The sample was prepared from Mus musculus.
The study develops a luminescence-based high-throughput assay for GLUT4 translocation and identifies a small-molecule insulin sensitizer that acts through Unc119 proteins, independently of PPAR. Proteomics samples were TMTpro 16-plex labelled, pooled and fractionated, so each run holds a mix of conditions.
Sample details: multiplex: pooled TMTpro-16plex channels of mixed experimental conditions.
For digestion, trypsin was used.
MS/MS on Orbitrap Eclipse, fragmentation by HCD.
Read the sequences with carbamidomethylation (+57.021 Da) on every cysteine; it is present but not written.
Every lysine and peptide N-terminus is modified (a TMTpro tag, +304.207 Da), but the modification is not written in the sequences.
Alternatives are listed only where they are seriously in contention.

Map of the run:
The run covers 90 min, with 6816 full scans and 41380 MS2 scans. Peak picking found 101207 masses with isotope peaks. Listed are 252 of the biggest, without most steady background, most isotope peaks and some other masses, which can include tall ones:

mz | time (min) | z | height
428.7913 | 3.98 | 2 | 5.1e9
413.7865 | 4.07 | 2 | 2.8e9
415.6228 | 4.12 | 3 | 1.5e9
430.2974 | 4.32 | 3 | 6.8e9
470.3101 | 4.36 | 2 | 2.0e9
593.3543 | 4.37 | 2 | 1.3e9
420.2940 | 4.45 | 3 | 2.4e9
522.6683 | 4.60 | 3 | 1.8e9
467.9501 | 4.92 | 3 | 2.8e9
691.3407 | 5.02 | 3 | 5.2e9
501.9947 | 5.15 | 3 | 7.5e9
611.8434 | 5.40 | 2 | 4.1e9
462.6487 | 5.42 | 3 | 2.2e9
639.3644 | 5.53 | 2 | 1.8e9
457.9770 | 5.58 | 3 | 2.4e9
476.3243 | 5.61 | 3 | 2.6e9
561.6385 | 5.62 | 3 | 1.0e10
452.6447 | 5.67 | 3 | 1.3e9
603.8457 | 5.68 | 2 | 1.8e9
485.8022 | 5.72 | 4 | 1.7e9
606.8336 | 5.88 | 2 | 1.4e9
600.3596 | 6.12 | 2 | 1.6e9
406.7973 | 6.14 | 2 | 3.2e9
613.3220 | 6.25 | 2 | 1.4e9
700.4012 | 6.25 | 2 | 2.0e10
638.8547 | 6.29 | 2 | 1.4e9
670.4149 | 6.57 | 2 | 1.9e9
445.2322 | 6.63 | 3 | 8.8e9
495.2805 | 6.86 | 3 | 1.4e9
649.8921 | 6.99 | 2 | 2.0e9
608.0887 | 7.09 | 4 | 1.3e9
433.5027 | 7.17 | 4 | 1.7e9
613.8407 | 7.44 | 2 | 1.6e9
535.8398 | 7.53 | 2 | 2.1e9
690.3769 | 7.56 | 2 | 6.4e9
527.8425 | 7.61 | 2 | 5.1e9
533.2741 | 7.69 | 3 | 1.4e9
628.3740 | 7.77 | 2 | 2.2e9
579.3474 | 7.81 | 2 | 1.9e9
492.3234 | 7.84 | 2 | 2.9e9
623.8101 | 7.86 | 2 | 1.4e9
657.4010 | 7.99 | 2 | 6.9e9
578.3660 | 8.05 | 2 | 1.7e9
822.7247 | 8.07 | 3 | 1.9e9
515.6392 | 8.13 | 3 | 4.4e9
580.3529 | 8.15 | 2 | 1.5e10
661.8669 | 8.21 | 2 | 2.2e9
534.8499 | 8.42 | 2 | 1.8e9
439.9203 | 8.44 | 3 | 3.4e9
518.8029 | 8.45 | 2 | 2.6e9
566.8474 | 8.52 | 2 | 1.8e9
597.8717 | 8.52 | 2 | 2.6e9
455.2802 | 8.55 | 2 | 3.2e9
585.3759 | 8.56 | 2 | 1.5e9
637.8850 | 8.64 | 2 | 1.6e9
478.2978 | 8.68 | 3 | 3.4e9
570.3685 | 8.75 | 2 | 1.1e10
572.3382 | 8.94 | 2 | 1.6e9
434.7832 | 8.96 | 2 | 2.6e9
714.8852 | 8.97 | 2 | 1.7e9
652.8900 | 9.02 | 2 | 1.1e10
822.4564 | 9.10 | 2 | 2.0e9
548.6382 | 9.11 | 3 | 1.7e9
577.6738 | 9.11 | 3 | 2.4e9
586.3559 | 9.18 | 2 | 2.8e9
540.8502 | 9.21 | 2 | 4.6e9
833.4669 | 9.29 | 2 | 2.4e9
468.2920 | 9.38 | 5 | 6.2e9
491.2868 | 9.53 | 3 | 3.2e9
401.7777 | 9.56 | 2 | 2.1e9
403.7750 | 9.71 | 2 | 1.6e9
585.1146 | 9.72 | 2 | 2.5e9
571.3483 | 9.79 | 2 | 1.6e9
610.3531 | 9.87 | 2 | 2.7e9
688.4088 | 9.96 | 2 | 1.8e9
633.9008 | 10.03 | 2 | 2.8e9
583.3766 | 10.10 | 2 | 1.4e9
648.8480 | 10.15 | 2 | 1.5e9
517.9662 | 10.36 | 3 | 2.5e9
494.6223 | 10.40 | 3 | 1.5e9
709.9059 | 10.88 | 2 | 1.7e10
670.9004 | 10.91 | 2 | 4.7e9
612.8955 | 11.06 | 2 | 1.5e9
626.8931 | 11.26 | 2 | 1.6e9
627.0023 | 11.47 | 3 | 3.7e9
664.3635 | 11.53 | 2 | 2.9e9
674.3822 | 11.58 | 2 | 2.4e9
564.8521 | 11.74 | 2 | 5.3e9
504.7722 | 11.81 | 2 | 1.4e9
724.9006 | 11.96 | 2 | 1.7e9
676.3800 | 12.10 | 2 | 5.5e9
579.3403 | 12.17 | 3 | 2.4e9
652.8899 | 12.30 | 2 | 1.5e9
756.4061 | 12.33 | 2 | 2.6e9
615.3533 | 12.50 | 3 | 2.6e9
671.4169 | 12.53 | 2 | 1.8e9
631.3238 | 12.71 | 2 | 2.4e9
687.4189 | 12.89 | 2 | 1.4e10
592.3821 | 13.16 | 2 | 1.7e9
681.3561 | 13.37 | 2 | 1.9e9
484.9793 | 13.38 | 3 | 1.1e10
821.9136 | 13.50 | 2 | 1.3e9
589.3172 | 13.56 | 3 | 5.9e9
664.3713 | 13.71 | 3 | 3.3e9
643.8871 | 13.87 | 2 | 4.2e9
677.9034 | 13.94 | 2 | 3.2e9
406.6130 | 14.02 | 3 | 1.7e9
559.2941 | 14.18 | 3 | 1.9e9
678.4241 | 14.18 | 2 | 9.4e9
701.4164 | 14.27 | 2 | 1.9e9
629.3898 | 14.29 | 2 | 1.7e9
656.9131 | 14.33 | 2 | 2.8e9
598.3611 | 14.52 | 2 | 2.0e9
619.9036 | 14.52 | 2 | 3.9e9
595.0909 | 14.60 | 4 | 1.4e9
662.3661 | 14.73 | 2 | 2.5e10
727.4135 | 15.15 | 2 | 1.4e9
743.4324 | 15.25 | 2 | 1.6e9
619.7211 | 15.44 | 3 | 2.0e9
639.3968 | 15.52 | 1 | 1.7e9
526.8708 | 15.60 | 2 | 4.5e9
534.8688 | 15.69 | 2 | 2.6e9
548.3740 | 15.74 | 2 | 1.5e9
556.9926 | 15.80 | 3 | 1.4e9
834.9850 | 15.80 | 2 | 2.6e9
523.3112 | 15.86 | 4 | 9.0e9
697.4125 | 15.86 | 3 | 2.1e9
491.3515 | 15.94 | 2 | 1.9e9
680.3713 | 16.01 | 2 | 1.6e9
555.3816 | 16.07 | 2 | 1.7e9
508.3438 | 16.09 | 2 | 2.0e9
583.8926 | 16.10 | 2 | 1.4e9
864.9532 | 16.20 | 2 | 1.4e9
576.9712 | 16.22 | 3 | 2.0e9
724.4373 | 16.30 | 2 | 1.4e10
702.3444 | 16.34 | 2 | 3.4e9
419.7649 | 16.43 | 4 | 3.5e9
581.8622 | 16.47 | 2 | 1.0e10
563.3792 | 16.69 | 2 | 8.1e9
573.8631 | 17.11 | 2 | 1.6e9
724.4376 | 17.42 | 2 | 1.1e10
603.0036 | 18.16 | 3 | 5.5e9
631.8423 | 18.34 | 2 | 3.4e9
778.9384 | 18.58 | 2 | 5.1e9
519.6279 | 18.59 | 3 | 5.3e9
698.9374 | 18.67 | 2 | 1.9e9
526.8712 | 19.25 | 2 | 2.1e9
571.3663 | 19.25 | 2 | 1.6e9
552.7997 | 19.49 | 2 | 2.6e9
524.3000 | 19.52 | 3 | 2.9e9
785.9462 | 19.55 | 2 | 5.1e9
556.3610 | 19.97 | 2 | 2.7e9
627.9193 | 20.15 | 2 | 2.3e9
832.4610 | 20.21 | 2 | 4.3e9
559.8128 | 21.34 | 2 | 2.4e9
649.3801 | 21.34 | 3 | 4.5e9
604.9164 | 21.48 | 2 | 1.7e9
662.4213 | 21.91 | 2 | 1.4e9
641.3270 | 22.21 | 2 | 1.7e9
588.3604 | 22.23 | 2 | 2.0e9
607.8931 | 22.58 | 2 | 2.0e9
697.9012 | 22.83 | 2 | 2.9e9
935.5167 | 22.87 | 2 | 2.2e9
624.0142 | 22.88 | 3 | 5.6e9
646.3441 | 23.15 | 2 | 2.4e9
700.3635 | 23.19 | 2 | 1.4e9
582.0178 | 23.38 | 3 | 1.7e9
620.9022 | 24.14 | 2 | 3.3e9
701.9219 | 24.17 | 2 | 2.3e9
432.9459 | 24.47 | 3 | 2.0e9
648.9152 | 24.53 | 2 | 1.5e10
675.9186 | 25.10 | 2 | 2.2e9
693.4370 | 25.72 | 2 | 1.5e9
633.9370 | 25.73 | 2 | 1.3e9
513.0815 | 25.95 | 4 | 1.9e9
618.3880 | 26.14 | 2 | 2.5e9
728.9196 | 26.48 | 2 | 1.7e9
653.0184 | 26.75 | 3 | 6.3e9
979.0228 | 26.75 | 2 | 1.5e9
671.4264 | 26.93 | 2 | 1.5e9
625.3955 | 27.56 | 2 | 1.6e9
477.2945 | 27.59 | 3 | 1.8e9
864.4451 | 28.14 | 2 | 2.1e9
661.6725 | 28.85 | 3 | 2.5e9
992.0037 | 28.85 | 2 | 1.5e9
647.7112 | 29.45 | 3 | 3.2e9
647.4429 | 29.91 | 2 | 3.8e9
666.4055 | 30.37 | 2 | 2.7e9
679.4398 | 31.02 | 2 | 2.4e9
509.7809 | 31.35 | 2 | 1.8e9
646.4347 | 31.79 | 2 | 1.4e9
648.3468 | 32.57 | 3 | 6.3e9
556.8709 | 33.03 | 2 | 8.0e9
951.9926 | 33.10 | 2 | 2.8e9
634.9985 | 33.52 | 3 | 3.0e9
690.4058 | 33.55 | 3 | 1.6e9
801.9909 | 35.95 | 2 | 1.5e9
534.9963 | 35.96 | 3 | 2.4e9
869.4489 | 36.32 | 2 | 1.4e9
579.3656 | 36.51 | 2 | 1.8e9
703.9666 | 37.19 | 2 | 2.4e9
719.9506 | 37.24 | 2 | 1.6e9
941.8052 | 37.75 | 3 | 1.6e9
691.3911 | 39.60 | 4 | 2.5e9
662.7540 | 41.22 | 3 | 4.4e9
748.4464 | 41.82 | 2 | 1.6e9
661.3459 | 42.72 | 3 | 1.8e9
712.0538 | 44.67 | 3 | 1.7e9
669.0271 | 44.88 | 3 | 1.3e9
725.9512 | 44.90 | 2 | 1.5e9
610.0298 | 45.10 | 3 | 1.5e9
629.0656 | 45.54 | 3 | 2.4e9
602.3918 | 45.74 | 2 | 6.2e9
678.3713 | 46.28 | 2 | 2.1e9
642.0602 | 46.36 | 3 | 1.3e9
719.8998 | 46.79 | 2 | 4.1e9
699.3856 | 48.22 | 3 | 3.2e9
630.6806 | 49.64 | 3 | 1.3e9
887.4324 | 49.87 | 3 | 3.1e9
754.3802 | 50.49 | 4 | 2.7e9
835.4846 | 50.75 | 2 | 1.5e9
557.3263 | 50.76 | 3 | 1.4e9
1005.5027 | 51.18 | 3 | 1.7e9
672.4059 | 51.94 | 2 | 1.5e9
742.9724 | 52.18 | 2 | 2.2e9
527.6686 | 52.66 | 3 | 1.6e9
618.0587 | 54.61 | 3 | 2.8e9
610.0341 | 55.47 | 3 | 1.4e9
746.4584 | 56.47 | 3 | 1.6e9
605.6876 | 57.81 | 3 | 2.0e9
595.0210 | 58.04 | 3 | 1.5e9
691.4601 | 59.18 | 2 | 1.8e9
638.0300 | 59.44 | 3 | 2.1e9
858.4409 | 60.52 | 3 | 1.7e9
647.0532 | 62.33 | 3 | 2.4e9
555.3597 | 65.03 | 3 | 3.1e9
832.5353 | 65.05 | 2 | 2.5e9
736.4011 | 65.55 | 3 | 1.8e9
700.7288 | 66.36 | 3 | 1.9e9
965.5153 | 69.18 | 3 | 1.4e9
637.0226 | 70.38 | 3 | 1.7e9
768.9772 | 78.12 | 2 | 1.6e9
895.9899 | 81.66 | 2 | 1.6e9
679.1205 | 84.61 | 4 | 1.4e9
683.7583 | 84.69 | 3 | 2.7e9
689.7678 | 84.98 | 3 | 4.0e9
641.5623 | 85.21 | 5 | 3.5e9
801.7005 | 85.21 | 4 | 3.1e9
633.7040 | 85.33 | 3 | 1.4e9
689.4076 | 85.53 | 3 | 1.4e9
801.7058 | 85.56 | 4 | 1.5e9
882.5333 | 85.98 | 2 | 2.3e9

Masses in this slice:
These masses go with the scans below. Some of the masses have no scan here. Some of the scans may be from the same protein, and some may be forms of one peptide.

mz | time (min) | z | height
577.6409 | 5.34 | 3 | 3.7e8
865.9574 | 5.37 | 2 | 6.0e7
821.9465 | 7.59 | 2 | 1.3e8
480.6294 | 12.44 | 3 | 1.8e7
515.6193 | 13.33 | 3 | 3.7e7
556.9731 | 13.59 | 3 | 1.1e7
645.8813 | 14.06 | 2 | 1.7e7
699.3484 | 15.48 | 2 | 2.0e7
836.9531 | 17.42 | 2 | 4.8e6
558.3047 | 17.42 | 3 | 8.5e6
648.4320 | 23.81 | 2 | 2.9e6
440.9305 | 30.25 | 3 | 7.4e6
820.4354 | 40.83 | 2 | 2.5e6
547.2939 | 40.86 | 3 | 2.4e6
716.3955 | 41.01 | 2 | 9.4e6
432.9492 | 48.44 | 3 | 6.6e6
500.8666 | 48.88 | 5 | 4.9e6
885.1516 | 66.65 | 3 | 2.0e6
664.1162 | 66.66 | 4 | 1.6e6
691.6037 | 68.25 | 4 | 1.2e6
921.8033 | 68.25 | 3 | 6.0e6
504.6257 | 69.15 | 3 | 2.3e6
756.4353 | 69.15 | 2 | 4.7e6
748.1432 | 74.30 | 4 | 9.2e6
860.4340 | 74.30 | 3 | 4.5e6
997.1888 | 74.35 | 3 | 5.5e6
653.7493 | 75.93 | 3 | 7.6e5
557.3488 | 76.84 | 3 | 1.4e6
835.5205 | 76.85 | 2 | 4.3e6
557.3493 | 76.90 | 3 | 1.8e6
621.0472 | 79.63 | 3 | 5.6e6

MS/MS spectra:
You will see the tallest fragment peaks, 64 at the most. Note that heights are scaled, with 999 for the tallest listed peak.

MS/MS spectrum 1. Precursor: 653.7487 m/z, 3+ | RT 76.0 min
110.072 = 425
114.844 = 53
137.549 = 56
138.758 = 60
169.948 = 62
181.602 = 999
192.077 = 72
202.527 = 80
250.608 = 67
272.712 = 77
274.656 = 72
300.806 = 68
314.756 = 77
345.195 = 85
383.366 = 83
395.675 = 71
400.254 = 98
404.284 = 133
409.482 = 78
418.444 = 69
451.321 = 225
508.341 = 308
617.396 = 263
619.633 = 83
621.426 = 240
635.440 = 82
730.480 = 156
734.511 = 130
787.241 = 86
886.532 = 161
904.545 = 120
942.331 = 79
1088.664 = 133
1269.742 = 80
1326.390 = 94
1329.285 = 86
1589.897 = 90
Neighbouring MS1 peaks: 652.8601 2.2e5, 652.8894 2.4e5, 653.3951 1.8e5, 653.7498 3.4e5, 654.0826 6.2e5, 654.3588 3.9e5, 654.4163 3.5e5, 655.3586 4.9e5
Fragment annotation: 451.321 is y1 +K, 508.341 is y2 +G, 621.426 is y3 +I, 734.511 is y4 +L, 404.284 is b1 +V, 617.396 is b3 +VN, 730.480 is b4 +L, 904.545 is b6 +SS, 1088.664 is b8 +IA, 886.532 is b6-H2O, 110.072 is imm H
Call: VVNLSSIAHLIGK (99%)

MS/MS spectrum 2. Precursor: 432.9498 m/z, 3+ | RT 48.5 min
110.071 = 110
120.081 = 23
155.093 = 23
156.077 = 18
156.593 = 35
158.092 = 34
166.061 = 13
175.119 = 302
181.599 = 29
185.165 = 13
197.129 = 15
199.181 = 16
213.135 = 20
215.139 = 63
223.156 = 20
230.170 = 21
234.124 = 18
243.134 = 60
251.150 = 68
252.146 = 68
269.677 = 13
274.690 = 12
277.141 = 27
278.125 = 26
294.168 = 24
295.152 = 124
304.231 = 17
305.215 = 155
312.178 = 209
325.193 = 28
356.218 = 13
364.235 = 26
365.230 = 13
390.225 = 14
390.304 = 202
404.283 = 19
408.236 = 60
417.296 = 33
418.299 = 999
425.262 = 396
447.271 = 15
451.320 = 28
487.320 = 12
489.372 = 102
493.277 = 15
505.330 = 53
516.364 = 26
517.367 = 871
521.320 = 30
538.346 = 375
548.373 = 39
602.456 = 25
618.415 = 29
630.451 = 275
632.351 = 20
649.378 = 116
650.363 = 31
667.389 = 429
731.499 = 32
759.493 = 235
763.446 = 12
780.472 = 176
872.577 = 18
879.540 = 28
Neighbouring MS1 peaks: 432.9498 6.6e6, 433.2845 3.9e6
Fragment annotation: 175.119 is y1 +R, 312.178 is y2 +H, 156.593 is y2++, 425.262 is y3 +L, 213.135 is y3++, 538.346 is y4 +I, 269.677 is y4++, 667.389 is y5 +E, 780.472 is y6 +L, 879.540 is y7 +V, 418.299 is b1 +L, 517.367 is b2 +V, 630.451 is b3 +L, 759.493 is b4 +E, 872.577 is b5 +I, 158.092 is y1-NH3, 294.168 is y2-H2O, 295.152 is y2-NH3, 408.236 is y3-NH3, 521.320 is y4-NH3, 649.378 is y5-H2O, 650.363 is y5-NH3, 325.193 is y5-H2O++, 763.446 is y6-NH3, 390.304 is a1, 489.372 is a2, 602.456 is a3, 731.499 is a4, 215.139 is int. LE-CO, 223.156 is int. LH-CO, 243.134 is int. LE, 251.150 is int. LH, 356.218 is int. LEI, 364.235 is int. ILH, 493.277 is int. EILH, 110.071 is imm H, 305.215 is whole tag
Call: LVLEILHR (99%)

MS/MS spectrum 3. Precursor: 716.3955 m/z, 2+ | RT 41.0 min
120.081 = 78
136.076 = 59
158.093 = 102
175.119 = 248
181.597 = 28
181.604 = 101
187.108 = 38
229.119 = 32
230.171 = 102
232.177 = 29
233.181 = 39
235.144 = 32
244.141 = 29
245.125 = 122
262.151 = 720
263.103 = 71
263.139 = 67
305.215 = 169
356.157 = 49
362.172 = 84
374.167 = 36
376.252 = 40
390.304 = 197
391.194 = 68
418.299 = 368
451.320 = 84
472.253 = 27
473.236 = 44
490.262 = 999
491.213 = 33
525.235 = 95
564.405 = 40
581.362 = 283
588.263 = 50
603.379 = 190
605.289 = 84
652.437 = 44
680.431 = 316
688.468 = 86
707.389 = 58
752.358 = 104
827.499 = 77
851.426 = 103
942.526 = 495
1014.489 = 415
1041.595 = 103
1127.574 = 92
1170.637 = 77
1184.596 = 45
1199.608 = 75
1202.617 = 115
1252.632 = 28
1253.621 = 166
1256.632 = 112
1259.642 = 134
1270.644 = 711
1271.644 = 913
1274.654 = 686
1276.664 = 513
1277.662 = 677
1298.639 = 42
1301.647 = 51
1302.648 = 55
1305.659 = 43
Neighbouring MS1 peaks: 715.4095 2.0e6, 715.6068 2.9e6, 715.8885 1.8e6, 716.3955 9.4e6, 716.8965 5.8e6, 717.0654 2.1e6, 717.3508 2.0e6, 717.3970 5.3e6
Fragment annotation: 175.119 is y1 +R, 262.151 is y2 +S, 391.194 is y3 +E, 490.262 is y4 +V, 605.289 is y5 +D, 752.358 is y6 +F, 851.426 is y7 +V, 1014.489 is y8 +Y, 418.299 is b1 +I, 581.362 is b2 +Y, 680.431 is b3 +V, 827.499 is b4 +F, 942.526 is b5 +D, 1041.595 is b6 +V, 1170.637 is b7 +E, 158.093 is y1-NH3, 244.141 is y2-H2O, 245.125 is y2-NH3, 374.167 is y3-NH3, 472.253 is y4-H2O, 473.236 is y4-NH3, 588.263 is y5-NH3, 390.304 is a1, 652.437 is a3, 707.389 is prec-H2O++, 229.119 is int. VE, 235.144 is int. YV-CO, 263.103 is int. FD, 263.139 is int. YV, 362.172 is int. VFD, 491.213 is int. FDVE, 525.235 is int. YVFD, 120.081 is imm F, 136.076 is imm Y, 305.215 is whole tag
Call: IYVFDVESR (99%)

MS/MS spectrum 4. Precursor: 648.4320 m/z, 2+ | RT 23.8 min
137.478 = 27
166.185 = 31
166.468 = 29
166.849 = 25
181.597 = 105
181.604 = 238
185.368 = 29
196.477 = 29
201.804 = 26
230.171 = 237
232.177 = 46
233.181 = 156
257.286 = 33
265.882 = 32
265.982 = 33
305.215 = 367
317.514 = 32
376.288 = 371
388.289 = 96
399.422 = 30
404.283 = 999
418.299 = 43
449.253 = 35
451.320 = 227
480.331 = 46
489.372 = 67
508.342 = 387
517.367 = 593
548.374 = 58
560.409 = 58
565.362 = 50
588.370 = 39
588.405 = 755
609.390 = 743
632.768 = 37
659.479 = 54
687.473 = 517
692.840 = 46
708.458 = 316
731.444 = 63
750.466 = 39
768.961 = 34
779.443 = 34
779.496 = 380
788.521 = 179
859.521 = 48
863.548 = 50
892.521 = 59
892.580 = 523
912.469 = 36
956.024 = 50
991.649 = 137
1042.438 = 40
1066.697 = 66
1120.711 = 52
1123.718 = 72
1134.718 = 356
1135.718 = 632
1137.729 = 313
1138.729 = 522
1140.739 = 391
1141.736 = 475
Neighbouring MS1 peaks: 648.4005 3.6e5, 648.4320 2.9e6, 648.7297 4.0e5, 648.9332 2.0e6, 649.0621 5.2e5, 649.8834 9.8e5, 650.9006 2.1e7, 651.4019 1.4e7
Fragment annotation: 451.320 is y1 +K, 508.342 is y2 +G, 609.390 is y3 +T, 708.458 is y4 +V, 779.496 is y5 +A, 892.580 is y6 +L, 404.283 is b1 +V, 517.367 is b2 +L, 588.405 is b3 +A, 687.473 is b4 +V, 788.521 is b5 +T, 376.288 is a1, 489.372 is a2, 560.409 is a3, 659.479 is a4, 305.215 is whole tag
Call: VLAVTGK (99%)

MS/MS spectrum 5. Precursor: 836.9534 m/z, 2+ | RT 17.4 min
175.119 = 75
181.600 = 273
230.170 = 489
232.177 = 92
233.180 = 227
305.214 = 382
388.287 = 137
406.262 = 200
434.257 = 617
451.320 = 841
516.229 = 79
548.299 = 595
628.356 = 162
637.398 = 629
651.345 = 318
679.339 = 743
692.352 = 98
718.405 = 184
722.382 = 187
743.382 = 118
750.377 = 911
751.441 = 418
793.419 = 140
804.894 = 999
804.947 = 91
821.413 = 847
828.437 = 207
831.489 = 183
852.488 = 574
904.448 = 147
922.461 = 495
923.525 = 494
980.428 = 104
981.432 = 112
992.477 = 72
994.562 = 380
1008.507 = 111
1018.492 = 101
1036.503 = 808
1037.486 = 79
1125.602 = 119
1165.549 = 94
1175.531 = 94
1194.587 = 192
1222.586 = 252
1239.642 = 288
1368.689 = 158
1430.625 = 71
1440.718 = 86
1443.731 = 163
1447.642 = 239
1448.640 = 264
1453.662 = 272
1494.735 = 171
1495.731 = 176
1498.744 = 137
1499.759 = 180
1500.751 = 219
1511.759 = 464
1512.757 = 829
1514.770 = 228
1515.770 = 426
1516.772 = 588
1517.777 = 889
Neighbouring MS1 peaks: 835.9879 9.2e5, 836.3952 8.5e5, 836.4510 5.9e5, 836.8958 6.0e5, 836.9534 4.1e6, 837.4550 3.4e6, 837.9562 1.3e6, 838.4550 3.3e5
Fragment annotation: 451.320 is y1 +K, 637.398 is y2 +W, 751.441 is y3 +N, 852.488 is y4 +T, 923.525 is y5 +A, 994.562 is y6 +A, 1125.602 is y7 +M, 1239.642 is y8 +N, 434.257 is b1 +E, 548.299 is b2 +N, 679.339 is b3 +M, 750.377 is b4 +A, 821.413 is b5 +A, 922.461 is b6 +T, 1036.503 is b7 +N, 1222.586 is b8 +W, 904.448 is b6-H2O, 1018.492 is b7-H2O, 406.262 is a1, 651.345 is a3, 722.382 is a4, 793.419 is a5, 1008.507 is a7, 1194.587 is a8, 828.437 is prec-NH3++, 305.214 is whole tag
Call: ENMAATNWK (99%)

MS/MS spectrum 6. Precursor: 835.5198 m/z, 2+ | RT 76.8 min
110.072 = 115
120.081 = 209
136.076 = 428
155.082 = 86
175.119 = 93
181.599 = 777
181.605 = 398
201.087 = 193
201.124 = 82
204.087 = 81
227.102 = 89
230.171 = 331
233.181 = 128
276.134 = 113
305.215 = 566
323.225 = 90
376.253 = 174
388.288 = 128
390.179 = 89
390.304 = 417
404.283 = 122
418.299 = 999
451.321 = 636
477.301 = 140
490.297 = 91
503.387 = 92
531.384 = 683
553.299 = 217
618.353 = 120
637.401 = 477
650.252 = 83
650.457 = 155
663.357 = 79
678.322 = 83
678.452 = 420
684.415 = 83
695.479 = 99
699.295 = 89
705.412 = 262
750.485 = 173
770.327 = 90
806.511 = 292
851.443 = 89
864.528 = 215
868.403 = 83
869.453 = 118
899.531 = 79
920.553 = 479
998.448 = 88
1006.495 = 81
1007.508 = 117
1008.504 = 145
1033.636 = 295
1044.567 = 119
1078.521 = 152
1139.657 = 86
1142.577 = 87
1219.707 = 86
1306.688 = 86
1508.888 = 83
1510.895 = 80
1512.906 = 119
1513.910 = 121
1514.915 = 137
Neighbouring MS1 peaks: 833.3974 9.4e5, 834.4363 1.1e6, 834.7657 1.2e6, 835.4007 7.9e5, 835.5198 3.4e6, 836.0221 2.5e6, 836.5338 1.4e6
Fragment annotation: 451.321 is y1 +K, 637.401 is y2 +W, 750.485 is y3 +L, 864.528 is y4 +N, 1139.657 is y6 +FQ, 418.299 is b1 +L, 531.384 is b2 +L, 678.452 is b3 +F, 806.511 is b4 +Q, 920.553 is b5 +N, 1033.636 is b6 +L, 1219.707 is b7 +W, 390.304 is a1, 503.387 is a2, 650.457 is a3, 276.134 is int. FQ, 390.179 is int. FQN, 120.081 is imm F, 305.215 is whole tag
Call: LLFQNLWK (99%)

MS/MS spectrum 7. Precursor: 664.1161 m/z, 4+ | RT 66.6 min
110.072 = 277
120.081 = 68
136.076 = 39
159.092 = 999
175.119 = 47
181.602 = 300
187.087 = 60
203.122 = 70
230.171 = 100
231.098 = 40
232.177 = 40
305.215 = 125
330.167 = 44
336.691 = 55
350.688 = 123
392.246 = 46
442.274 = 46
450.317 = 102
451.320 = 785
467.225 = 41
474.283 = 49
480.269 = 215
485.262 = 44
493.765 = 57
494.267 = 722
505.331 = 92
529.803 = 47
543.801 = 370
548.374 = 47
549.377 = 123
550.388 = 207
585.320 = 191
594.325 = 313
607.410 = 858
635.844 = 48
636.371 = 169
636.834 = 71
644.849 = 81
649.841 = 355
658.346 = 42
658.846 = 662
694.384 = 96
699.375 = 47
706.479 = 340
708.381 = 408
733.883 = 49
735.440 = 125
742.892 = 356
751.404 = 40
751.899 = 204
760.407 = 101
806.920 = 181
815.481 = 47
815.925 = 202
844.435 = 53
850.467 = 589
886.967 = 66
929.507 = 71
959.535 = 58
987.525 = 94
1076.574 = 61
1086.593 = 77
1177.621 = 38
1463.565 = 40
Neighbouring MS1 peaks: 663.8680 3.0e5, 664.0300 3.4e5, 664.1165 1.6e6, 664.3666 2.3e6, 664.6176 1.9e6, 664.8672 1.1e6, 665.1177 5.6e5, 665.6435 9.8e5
Fragment annotation: 451.320 is y1 +K, 550.388 is y2 +V, 607.410 is y3 +G, 706.479 is y4 +V, 392.246 is b1 +S, 505.331 is b2 +L, 636.371 is b3 +M, 735.440 is b4 +V, 850.467 is b5 +D, 987.525 is b6 +H, 494.267 is b6++, 1086.593 is b7 +V, 543.801 is b7++, 594.325 is b8++ +T, 658.846 is b9++ +E, 708.381 is b10++ +V, 751.899 is b11++ +S, 815.925 is b12++ +Q, 485.262 is b6-H2O++, 585.320 is b8-H2O++, 649.841 is b9-H2O++, 699.375 is b10-H2O++, 742.892 is b11-H2O++, 806.920 is b12-H2O++, 959.535 is a6, 231.098 is int. TE, 330.167 is int. VTE, 467.225 is int. HVTE, 110.072 is imm H, 159.092 is imm W, 305.215 is whole tag
Call: SLMVDHVTEVSQWMVGVK (99%)

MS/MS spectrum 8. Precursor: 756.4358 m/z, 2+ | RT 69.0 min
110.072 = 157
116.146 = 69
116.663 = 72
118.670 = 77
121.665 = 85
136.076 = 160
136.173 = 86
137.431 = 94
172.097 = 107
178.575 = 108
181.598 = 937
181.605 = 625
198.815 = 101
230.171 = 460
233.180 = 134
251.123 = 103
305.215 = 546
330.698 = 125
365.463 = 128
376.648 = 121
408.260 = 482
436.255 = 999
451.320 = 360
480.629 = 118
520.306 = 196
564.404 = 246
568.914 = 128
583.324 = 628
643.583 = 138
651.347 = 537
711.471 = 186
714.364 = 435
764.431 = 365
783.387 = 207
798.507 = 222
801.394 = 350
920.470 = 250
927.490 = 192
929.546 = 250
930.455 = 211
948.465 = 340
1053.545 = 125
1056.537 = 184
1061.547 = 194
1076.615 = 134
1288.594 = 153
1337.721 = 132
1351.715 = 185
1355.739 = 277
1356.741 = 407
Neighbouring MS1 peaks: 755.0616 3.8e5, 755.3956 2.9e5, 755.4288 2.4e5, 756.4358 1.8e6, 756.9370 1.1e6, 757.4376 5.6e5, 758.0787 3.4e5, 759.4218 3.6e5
Fragment annotation: 451.320 is y1 +K, 564.404 is y2 +L, 711.471 is y3 +F, 798.507 is y4 +S, 929.546 is y5 +M, 1076.615 is y6 +F, 436.255 is b1 +M, 583.324 is b2 +F, 714.364 is b3 +M, 801.394 is b4 +S, 948.465 is b5 +F, 1061.547 is b6 +L, 783.387 is b4-H2O, 930.455 is b5-H2O, 408.260 is a1, 920.470 is a5, 305.215 is whole tag
Call: MFMSFLK (99%)

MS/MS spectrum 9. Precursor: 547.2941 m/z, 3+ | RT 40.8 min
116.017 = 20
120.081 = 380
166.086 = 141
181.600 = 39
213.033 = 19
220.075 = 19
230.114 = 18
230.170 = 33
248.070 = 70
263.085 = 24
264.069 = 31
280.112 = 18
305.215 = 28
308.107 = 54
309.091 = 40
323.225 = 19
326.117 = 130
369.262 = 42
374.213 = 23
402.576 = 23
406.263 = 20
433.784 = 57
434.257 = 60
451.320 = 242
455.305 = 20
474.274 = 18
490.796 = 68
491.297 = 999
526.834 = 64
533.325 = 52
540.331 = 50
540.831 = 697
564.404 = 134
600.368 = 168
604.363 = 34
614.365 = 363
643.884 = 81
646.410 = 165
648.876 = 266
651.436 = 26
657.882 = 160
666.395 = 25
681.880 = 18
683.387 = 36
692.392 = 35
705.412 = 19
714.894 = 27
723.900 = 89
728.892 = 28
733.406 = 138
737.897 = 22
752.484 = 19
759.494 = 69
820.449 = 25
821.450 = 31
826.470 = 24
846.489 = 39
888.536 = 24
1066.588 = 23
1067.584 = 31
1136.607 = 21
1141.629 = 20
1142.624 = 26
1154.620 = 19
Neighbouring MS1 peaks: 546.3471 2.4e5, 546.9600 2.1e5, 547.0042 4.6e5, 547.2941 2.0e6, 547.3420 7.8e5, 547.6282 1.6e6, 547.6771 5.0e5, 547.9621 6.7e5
Fragment annotation: 166.086 is y1 +F, 326.117 is y2 +C, 369.262 is b1++ +K, 433.784 is b2++ +E, 491.297 is b3++ +D, 540.831 is b4++ +V, 614.365 is b5++ +F, 657.882 is b6++ +S, 737.897 is b7++ +C, 308.107 is y2-H2O, 648.876 is b6-H2O++, 728.892 is b7-H2O++, 220.075 is int. SC-CO, 248.070 is int. SC, 120.081 is imm F, 305.215 is whole tag
Call: KEDVFSCF (99%)

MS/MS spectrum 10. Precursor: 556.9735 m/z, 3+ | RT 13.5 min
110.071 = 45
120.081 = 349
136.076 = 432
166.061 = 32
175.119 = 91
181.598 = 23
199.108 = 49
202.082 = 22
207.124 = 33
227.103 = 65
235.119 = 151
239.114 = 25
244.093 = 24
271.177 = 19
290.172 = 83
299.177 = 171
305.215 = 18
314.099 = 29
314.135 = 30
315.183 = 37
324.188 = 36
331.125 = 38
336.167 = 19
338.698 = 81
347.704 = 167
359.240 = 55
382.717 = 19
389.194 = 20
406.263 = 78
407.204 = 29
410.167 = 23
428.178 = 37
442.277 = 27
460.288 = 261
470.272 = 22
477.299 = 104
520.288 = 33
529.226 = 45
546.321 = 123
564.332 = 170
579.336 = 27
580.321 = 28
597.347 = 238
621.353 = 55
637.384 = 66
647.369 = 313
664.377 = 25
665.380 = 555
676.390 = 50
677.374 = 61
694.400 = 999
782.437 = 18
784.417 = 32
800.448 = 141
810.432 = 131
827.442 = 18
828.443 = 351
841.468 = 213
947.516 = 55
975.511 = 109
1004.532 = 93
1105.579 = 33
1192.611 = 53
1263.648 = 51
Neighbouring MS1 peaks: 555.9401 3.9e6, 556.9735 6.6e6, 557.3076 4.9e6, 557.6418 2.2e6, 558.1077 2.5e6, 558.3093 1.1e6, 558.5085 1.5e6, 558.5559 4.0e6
Fragment annotation: 175.119 is y1 +R, 359.240 is y3 +AI, 460.288 is y4 +T, 597.347 is y5 +H, 299.177 is y5++, 694.400 is y6 +P, 347.704 is y6++, 841.468 is y7 +F, 1004.532 is y8 +Y, 1105.579 is y9 +T, 1192.611 is y10 +S, 1263.648 is y11 +A, 406.263 is b1 +T, 477.299 is b2 +A, 564.332 is b3 +S, 665.380 is b4 +T, 828.443 is b5 +Y, 975.511 is b6 +F, 271.177 is y2-NH3, 442.277 is y4-H2O, 579.336 is y5-H2O, 580.321 is y5-NH3, 290.172 is y5-H2O++, 676.390 is y6-H2O, 677.374 is y6-NH3, 338.698 is y6-H2O++, 546.321 is b3-H2O, 647.369 is b4-H2O, 810.432 is b5-H2O, 637.384 is a4, 800.448 is a5, 947.516 is a6, 207.124 is int. PH-CO, 235.119 is int. PH, 239.114 is int. HT, 336.167 is int. PHT, 407.204 is int. PHTA, 520.288 is int. PHTAI, 110.071 is imm H, 120.081 is imm F, 136.076 is imm Y, 305.215 is whole tag
Call: TASTYFPHTAIR (99%)

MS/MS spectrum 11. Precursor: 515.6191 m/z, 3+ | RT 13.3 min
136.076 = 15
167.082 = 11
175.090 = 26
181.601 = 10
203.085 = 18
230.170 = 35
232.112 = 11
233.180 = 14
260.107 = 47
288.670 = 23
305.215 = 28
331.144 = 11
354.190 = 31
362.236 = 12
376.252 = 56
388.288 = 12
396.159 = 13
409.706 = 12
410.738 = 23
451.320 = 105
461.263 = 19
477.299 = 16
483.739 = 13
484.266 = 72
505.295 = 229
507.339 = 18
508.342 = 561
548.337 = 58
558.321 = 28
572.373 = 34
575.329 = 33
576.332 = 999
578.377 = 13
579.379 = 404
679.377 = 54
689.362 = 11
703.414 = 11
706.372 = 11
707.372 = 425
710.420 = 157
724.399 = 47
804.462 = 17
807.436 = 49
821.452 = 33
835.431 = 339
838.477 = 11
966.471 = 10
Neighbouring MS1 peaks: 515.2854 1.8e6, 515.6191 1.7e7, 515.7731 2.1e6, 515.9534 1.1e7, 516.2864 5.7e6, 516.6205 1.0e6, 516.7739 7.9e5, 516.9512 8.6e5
Fragment annotation: 451.320 is y1 +K, 508.342 is y2 +G, 579.379 is y3 +A, 710.420 is y4 +M, 838.477 is y5 +Q, 376.252 is b1 +A, 505.295 is b2 +E, 576.332 is b3 +A, 707.372 is b4 +M, 835.431 is b5 +Q, 966.471 is b6 +M, 821.452 is y5-NH3, 558.321 is b3-H2O, 689.362 is b4-H2O, 477.299 is a2, 548.337 is a3, 679.377 is a4, 807.436 is a5, 175.090 is int. AM-CO, 203.085 is int. AM, 232.112 is int. MQ-CO, 260.107 is int. MQ, 331.144 is int. AMQ, 305.215 is whole tag
Call: AEAMQMAGK (99%)

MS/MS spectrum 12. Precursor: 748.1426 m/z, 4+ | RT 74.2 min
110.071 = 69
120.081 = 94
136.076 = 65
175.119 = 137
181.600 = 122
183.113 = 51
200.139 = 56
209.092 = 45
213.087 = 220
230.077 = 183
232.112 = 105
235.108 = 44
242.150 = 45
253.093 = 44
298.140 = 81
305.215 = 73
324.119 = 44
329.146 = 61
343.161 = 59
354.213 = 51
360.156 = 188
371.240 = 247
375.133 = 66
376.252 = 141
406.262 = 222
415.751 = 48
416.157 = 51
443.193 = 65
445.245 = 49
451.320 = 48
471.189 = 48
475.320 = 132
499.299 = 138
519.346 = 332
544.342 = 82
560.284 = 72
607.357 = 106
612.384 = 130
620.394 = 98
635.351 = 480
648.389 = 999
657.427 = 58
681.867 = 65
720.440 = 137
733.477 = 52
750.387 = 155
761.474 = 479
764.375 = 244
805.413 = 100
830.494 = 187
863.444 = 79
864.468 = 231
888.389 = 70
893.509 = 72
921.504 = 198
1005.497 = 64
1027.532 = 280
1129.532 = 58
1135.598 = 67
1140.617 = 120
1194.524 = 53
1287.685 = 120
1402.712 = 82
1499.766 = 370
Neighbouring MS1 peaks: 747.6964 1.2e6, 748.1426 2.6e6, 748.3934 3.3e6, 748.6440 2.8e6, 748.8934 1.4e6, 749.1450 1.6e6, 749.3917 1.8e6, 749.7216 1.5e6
Fragment annotation: 175.119 is y1 +R, 371.240 is y3 +PV, 499.299 is y4 +Q, 612.384 is y5 +I, 864.468 is y7 +DH, 1027.532 is y8 +Y, 1140.617 is y9 +L, 1287.685 is y10 +F, 1402.712 is y11 +D, 1499.766 is y12 +P, 750.387 is y12++, 406.262 is b1 +T, 519.346 is b2 +L, 648.389 is b3 +E, 761.474 is b4 +L, 921.504 is b5 +C, 1135.598 is b7 +VD, 354.213 is y3-NH3, 805.413 is y13-H2O++, 620.394 is a3, 733.477 is a4, 893.509 is a5, 213.087 is int. PD, 230.077 is int. DN, 242.150 is int. LQ, 253.093 is int. DH, 329.146 is int. VDN, 343.161 is int. DNL, 360.156 is int. PDF, 375.133 is int. CVD, 416.157 is int. YDH, 110.071 is imm H, 120.081 is imm F, 136.076 is imm Y, 305.215 is whole tag
Call: TLELCVDNLQPDFLYDHIQPVR (99%)

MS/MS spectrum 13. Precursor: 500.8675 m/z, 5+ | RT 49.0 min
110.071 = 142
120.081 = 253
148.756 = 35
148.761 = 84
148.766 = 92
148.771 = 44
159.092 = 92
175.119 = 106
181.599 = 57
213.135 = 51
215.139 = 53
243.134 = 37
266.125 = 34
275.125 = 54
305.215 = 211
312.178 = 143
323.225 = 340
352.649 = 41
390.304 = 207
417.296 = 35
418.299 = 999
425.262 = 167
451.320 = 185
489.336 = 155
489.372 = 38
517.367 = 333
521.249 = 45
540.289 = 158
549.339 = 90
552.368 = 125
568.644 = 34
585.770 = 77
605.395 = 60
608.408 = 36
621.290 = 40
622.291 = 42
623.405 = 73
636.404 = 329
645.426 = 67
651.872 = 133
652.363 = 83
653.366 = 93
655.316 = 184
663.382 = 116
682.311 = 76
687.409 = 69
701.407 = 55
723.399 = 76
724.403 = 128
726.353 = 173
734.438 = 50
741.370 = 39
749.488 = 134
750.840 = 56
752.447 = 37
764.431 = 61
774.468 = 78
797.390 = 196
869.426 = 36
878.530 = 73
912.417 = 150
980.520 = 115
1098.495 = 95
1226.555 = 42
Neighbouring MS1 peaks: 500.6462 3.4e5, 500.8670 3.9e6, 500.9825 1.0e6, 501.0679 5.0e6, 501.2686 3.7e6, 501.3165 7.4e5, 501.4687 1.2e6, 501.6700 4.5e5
Fragment annotation: 175.119 is y1 +R, 312.178 is y2 +H, 425.262 is y3 +I, 213.135 is y3++, 540.289 is y4 +D, 655.316 is y5 +D, 726.353 is y6 +A, 797.390 is y7 +A, 912.417 is y8 +D, 1098.495 is y9 +W, 1226.555 is y10 +Q, 682.311 is y11++ +H, 750.840 is y12++ +H, 418.299 is b1 +L, 517.367 is b2 +V, 645.426 is b3 +Q, 774.468 is b4 +E, 568.644 is b11+++, 390.304 is a1, 489.372 is a2, 215.139 is int. EL-CO, 243.134 is int. EL, 266.125 is int. HQ, 275.125 is int. HH, 110.071 is imm H, 159.092 is imm W, 305.215 is whole tag
Call: LVQELLHHQWDAADDIHR (99%)

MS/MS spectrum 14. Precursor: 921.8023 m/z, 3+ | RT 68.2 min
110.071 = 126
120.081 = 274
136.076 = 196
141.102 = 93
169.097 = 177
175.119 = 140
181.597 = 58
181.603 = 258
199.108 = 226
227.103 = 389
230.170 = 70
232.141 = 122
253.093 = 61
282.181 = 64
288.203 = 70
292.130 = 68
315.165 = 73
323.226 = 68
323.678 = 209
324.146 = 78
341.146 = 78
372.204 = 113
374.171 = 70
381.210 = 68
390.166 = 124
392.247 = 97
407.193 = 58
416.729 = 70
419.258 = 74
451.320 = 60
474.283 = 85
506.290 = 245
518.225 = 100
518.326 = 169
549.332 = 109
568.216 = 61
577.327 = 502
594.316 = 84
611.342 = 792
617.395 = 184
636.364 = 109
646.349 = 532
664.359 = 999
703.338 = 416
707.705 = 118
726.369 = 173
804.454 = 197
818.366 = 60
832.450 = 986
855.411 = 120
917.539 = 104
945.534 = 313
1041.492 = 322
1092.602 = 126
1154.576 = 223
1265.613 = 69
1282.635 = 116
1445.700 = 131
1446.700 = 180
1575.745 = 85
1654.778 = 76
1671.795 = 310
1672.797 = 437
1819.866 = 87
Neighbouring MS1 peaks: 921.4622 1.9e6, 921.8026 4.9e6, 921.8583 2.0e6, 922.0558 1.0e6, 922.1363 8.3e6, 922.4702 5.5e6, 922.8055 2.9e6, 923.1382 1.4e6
Fragment annotation: 175.119 is y1 +R, 288.203 is y2 +I, 474.283 is y3 +W, 611.342 is y4 +H, 726.369 is y5 +D, 855.411 is y6 +E, 1041.492 is y7 +W, 1154.576 is y8 +L, 1282.635 is y9 +Q, 1445.700 is y10 +Y, 1671.795 is y12 +PE, 392.247 is b1 +S, 506.290 is b2 +N, 577.327 is b3 +A, 664.359 is b4 +S, 832.450 is b6 +PA, 945.534 is b7 +I, 1092.602 is b8 +F, 594.316 is y4-NH3, 1265.613 is y9-NH3, 1654.778 is y12-NH3, 646.349 is b4-H2O, 549.332 is a3, 636.364 is a4, 804.454 is a6, 917.539 is a7, 141.102 is int. PA-CO, 169.097 is int. PA, 199.108 is int. PE-CO, 227.103 is int. PE, 253.093 is int. DH, 282.181 is int. PAI, 292.130 is int. YQ, 324.146 is int. HW, 374.171 is int. FPE, 390.166 is int. PEY, 518.225 is int. PEYQ, 568.216 is int. WEDH, 110.071 is imm H, 120.081 is imm F, 136.076 is imm Y, 1446.700 is y10 13C, 1672.797 is y12 13C
Call: SNASPAIFPEYQLWEDHWIR (99%)

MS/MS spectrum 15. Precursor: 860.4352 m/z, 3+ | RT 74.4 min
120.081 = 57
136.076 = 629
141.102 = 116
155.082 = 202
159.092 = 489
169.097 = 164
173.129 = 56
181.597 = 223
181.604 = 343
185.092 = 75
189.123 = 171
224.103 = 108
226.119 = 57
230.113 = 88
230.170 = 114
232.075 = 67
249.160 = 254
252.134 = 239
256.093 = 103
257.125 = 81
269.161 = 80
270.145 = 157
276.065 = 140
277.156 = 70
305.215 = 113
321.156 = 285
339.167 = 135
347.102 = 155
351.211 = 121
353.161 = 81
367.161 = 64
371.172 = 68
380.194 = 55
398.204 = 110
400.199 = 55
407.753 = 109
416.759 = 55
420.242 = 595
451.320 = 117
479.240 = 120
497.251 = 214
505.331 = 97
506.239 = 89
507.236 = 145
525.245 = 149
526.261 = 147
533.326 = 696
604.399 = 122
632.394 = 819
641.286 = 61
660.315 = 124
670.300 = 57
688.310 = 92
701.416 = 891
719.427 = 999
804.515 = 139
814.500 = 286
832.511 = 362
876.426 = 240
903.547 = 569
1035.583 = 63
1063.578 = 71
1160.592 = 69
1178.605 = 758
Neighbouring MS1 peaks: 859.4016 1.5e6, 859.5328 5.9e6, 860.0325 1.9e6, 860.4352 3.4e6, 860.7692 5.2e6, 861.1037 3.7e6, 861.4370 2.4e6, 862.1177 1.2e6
Fragment annotation: 189.123 is y2 +LG, 876.426 is y8, 420.242 is b1 +D, 533.326 is b2 +L, 632.394 is b3 +V, 719.427 is b4 +S, 832.511 is b5 +L, 903.547 is b6 +A, 1063.578 is b7 +C, 1178.605 is b8 +D, 701.416 is b4-H2O, 814.500 is b5-H2O, 1160.592 is b8-H2O, 505.331 is a2, 604.399 is a3, 804.515 is a5, 1035.583 is a7, 141.102 is int. PA-CO, 155.082 is int. PG, 169.097 is int. PA, 185.092 is int. PS, 226.119 is int. QP, 230.113 is int. TQ, 232.075 is int. AC, 249.160 is int. YL-CO, 252.134 is int. PGP, 257.125 is int. QQ, 270.145 is int. PAT, 276.065 is int. CD, 277.156 is int. YL, 339.167 is int. PGPS, 347.102 is int. ACD, 353.161 is int. PSW-H2O, 371.172 is int. PSW, 380.194 is int. QPGP, 398.204 is int. PATQ, 525.245 is int. PGPSW, 526.261 is int. PATQQ, 688.310 is int. PGPSWY, 136.076 is imm Y, 159.092 is imm W, 305.215 is whole tag
Call: DLVSLACDPATQQPGPSWYLG (99%)

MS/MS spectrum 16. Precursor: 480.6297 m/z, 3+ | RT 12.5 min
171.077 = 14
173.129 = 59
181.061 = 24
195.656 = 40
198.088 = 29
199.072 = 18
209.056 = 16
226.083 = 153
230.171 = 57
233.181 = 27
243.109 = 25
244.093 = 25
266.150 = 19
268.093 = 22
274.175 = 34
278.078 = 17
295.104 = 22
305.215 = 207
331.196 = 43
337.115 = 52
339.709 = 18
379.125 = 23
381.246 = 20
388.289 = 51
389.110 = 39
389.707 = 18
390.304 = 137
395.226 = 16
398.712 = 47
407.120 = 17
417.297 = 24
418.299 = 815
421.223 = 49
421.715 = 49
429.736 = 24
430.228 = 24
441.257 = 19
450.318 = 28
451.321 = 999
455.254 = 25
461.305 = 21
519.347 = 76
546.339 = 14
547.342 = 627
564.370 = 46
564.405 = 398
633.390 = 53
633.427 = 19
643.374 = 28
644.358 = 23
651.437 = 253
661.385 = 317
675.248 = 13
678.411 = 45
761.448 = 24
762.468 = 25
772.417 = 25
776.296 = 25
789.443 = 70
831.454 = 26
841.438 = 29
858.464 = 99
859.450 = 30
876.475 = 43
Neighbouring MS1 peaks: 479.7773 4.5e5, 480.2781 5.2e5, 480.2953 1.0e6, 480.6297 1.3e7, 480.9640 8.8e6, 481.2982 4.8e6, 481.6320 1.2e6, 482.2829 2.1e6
Fragment annotation: 451.321 is y1 +K, 564.405 is y2 +L, 651.437 is y3 +S, 418.299 is b1 +L, 547.342 is b2 +E, 661.385 is b3 +N, 789.443 is b4 +Q, 876.475 is b5 +S, 633.427 is y3-H2O, 762.468 is y4-NH3, 381.246 is y4-H2O++, 643.374 is b3-H2O, 644.358 is b3-NH3, 772.417 is b4-NH3, 858.464 is b5-H2O, 859.450 is b5-NH3, 390.304 is a1, 519.347 is a2, 633.390 is a3, 761.448 is a4, 226.083 is int. EN-H2O, 243.109 is int. NQ, 244.093 is int. EN, 305.215 is whole tag
Call: LENQSLK (99%)

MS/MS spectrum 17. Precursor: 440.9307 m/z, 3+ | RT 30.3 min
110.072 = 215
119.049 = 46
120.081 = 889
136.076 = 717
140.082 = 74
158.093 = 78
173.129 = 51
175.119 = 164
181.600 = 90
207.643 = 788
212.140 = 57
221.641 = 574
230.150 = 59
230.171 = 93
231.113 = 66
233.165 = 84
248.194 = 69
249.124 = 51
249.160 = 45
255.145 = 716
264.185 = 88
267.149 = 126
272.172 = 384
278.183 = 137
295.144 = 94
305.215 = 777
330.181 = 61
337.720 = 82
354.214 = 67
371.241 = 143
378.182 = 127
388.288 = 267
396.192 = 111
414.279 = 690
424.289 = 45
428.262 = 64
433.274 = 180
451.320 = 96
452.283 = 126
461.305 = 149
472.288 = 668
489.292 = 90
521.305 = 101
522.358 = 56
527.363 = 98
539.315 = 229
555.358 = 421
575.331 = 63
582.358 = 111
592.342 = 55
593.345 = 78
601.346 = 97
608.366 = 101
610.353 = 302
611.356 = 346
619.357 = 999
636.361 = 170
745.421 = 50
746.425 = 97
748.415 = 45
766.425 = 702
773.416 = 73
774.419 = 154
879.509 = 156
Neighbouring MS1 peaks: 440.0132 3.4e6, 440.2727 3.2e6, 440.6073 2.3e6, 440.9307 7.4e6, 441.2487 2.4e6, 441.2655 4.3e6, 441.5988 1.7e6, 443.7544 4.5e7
Fragment annotation: 175.119 is y1 +R, 272.172 is y2 +P, 371.241 is y3 +V, 472.288 is y4 +T, 619.357 is y5 +F, 766.425 is y6 +F, 879.509 is y7 +L, 221.641 is b1++ +H, 555.358 is b2 +L, 278.183 is b2++, 158.093 is y1-NH3, 255.145 is y2-NH3, 354.214 is y3-NH3, 601.346 is y5-H2O, 748.415 is y6-H2O, 414.279 is a1, 527.363 is a2, 231.113 is int. FT-H2O, 249.124 is int. FT, 267.149 is int. FF-CO, 295.144 is int. FF, 378.182 is int. FFT-H2O, 396.192 is int. FFT, 110.072 is imm H, 120.081 is imm F, 305.215 is whole tag
Call: HLFFTVPR (99%)

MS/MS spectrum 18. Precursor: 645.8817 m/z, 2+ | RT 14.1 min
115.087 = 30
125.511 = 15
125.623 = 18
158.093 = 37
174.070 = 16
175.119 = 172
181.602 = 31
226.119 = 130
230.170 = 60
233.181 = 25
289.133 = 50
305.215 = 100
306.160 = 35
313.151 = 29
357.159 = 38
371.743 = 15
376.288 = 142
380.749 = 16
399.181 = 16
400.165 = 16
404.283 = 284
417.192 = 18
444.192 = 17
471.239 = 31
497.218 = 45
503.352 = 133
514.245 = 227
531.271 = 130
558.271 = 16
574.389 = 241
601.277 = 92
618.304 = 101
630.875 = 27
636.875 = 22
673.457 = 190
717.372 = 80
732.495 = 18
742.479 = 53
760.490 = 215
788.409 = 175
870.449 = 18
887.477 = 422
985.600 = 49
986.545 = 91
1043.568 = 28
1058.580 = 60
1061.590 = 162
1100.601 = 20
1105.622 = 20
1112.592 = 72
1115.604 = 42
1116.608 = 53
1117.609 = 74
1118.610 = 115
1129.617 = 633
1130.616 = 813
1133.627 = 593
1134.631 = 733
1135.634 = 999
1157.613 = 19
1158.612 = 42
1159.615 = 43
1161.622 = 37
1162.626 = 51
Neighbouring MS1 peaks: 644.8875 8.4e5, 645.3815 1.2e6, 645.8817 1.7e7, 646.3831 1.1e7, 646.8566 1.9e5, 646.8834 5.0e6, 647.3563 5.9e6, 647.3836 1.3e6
Fragment annotation: 175.119 is y1 +R, 306.160 is y2 +M, 531.271 is y4 +PQ, 618.304 is y5 +S, 717.372 is y6 +V, 788.409 is y7 +A, 887.477 is y8 +V, 404.283 is b1 +V, 503.352 is b2 +V, 574.389 is b3 +A, 673.457 is b4 +V, 760.490 is b5 +S, 985.600 is b7 +PQ, 158.093 is y1-NH3, 289.133 is y2-NH3, 417.192 is y3-NH3, 514.245 is y4-NH3, 601.277 is y5-NH3, 870.449 is y8-NH3, 742.479 is b5-H2O, 376.288 is a1, 732.495 is a5, 636.875 is prec-H2O++, 313.151 is int. SPQ, 357.159 is int. PQM, 444.192 is int. SPQM, 305.215 is whole tag
Call: VVAVSPQMR (99%)

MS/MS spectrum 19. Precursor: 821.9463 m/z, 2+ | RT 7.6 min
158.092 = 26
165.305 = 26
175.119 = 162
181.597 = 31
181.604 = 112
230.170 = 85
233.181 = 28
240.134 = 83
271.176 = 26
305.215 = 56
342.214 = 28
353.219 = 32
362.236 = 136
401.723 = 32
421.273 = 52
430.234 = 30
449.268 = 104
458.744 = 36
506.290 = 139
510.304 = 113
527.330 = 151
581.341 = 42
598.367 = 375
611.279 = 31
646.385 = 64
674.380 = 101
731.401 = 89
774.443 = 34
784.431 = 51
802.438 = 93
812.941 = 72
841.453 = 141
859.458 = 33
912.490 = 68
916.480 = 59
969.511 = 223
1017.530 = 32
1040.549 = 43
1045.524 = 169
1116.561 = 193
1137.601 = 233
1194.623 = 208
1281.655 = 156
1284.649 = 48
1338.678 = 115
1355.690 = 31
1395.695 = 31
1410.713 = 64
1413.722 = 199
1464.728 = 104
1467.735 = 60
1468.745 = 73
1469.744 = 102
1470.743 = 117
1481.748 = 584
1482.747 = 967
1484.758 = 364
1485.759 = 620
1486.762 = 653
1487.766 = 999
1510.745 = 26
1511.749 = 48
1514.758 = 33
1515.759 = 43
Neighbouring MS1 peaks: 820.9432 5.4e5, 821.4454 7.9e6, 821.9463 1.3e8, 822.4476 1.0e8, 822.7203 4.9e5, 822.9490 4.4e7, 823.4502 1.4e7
Fragment annotation: 175.119 is y1 +R, 527.330 is y5, 598.367 is y6 +A, 784.431 is y8 +GE, 841.453 is y9 +G, 912.490 is y10 +A, 969.511 is y11 +G, 1040.549 is y12 +A, 1137.601 is y13 +P, 1194.623 is y14 +G, 1281.655 is y15 +S, 362.236 is b1 +G, 449.268 is b2 +S, 506.290 is b3 +G, 674.380 is b5 +PA, 731.401 is b6 +G, 802.438 is b7 +A, 859.458 is b8 +G, 916.480 is b9 +G, 1045.524 is b10 +E, 1116.561 is b11 +A, 1284.649 is b13 +PA, 1355.690 is b14 +A, 158.092 is y1-NH3, 271.176 is y2-NH3, 342.214 is y3-NH3, 510.304 is y5-NH3, 581.341 is y6-NH3, 421.273 is a2, 646.385 is a5, 774.443 is a7, 1017.530 is a10, 812.941 is prec-H2O++, 240.134 is int. APA, 353.219 is int. PAAL, 305.215 is whole tag
Call: GSGPAGAGGEAPAALR (99%)

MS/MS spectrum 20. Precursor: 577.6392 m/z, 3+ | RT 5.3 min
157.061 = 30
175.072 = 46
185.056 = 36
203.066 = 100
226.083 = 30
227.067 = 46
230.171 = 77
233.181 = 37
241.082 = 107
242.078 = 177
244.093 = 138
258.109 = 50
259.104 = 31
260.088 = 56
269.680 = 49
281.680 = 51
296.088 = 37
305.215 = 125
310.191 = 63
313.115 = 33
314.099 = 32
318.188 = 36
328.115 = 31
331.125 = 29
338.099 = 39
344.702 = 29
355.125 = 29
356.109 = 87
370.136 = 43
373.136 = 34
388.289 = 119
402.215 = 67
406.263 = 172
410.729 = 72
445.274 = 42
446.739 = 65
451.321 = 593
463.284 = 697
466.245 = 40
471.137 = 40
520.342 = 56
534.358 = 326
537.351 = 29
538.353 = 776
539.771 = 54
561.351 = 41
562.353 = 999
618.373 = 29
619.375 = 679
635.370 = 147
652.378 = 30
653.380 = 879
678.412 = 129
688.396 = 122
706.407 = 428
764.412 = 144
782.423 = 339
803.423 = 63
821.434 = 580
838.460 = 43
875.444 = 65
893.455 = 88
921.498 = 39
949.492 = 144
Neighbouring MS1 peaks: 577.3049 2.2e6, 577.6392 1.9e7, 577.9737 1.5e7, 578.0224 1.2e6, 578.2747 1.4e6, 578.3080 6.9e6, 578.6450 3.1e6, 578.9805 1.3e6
Fragment annotation: 451.321 is y1 +K, 538.353 is y2 +S, 269.680 is y2++, 653.380 is y3 +D, 782.423 is y4 +E, 406.263 is b1 +T, 463.284 is b2 +G, 562.353 is b3 +V, 619.375 is b4 +G, 706.407 is b5 +S, 821.434 is b6 +D, 949.492 is b7 +Q, 520.342 is y2-H2O, 635.370 is y3-H2O, 318.188 is y3-H2O++, 764.412 is y4-H2O, 893.455 is y5-NH3, 446.739 is y5-H2O++, 445.274 is b2-H2O, 688.396 is b5-H2O, 803.423 is b6-H2O, 534.358 is a3, 678.412 is a5, 921.498 is a7, 175.072 is int. SD-CO, 185.056 is int. SD-H2O, 203.066 is int. SD, 242.078 is int. GSD-H2O, 244.093 is int. DQ, 258.109 is int. QE, 260.088 is int. GSD, 313.115 is int. SDQ-H2O, 331.125 is int. SDQ, 355.125 is int. DQE-H2O, 373.136 is int. DQE, 305.215 is whole tag
Call: TGVGSDQEDSK (99%)

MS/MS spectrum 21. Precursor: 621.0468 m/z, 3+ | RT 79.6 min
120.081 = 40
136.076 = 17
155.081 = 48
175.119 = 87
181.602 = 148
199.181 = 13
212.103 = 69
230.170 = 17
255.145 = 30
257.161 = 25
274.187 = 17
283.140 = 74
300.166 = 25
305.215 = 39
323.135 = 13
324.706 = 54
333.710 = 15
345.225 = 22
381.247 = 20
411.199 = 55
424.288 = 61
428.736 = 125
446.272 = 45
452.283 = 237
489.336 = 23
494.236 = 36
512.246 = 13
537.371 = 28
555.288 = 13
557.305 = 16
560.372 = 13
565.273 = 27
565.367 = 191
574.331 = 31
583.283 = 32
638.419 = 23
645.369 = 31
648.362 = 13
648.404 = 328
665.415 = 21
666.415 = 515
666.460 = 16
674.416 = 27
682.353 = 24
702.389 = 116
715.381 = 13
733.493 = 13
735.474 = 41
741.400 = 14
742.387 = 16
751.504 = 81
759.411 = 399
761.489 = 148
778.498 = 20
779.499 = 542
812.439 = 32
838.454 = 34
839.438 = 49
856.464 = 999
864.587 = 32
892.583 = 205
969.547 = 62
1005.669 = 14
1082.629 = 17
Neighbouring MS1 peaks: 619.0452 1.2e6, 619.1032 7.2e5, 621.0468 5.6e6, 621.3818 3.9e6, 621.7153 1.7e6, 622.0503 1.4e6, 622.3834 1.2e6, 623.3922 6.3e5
Fragment annotation: 175.119 is y1 +R, 274.187 is y2 +V, 345.225 is y3 +A, 446.272 is y4 +T, 574.331 is y5 +Q, 645.369 is y6 +A, 702.389 is y7 +G, 759.411 is y8 +G, 856.464 is y9 +P, 428.736 is y9++, 969.547 is y10 +L, 1082.629 is y11 +L, 452.283 is b1 +F, 565.367 is b2 +I, 666.415 is b3 +T, 779.499 is b4 +L, 892.583 is b5 +L, 1005.669 is b6 +L, 257.161 is y2-NH3, 557.305 is y5-NH3, 741.400 is y8-H2O, 742.387 is y8-NH3, 838.454 is y9-H2O, 839.438 is y9-NH3, 648.404 is b3-H2O, 761.489 is b4-H2O, 424.288 is a1, 537.371 is a2, 638.419 is a3, 751.504 is a4, 864.587 is a5, 155.081 is int. PG, 212.103 is int. PGG, 283.140 is int. PGGA, 381.247 is int. LLPG, 411.199 is int. PGGAQ, 512.246 is int. PGGAQT, 120.081 is imm F, 305.215 is whole tag
Call: FITLLLPGGAQTAVR (99%)

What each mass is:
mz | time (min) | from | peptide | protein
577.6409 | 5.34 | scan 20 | TGVGSDQEDSK | Nfic
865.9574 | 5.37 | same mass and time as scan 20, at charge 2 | TGVGSDQEDSK | Nfic
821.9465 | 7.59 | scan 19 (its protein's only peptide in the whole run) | GSGPAGAGGEAPAALR | Exosc6 (rests on one peptide)
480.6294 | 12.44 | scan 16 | LENQSLK | Mmp2
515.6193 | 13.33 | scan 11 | AEAMQMAGK | Gnpat
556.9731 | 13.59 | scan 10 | TASTYFPHTAIR | Nfic
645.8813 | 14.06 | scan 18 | VVAVSPQMR | Trrap
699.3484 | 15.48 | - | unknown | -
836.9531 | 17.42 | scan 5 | ENMAATNWK | Trrap
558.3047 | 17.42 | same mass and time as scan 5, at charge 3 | ENMAATNWK | Trrap
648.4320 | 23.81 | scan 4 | VLAVTGK | Nfic
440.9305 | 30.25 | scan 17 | HLFFTVPR | Trrap
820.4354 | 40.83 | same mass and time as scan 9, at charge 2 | KEDVFSCF | Gnpat
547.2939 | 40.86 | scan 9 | KEDVFSCF | Gnpat
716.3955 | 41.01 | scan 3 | IYVFDVESR | Rraga (or a close relative)
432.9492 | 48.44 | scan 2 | LVLEILHR | Trrap
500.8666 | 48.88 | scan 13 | LVQELLHHQWDAADDIHR | Sra1
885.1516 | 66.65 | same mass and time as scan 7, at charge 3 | SLMVDHVTEVSQWMVGVK | Sra1
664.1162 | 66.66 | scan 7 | SLMVDHVTEVSQWMVGVK | Sra1
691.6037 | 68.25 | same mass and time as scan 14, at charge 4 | SNASPAIFPEYQLWEDHWIR | Trrap
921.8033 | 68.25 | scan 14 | SNASPAIFPEYQLWEDHWIR | Trrap
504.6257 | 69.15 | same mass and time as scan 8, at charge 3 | MFMSFLK | Trrap
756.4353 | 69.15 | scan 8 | MFMSFLK | Trrap
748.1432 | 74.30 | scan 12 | TLELCVDNLQPDFLYDHIQPVR | Trrap
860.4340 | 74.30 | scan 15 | DLVSLACDPATQQPGPSWYLG | a variant or close relative of Nfic
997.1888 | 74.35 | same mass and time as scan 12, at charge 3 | TLELCVDNLQPDFLYDHIQPVR | Trrap
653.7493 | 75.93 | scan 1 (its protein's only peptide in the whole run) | VVNLSSIAHLIGK | Rdh12 (rests on one peptide)
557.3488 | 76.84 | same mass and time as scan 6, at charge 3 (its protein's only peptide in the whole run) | LLFQNLWK | Eif4e2 (rests on one peptide)
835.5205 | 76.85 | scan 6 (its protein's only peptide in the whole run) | LLFQNLWK | Eif4e2 (rests on one peptide)
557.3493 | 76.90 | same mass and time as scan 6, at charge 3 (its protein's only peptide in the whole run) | LLFQNLWK | Eif4e2 (rests on one peptide)
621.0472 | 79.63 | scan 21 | FITLLLPGGAQTAVR | Trrap

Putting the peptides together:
- Scans 2, 5, 8, 12, 14, 17, 18 and 21: 8 peptides of Transformation/transcription domain-associated protein (Trrap, A0A1D5RLL4). These scans cover residues 92-99, 849-870, 1588-1594, 1612-1626, 1684-1692, 2807-2826 and 3566-3582 of its 3859 residues.
- Scans 4, 10, 15 and 20: 4 peptides of Nuclear factor 1 C-type (Nfic, P70255) or of its close relatives.
- Scans 7 and 13: 2 peptides of Steroid receptor RNA activator 1 (Sra1, Q80VJ2). These scans cover residues 150-185 of its 220 residues.
- Scans 9 and 11: 2 peptides of Dihydroxyacetone phosphate acyltransferase (Gnpat, P98192). These scans cover residues 506-513 and 545-553 of its 678 residues.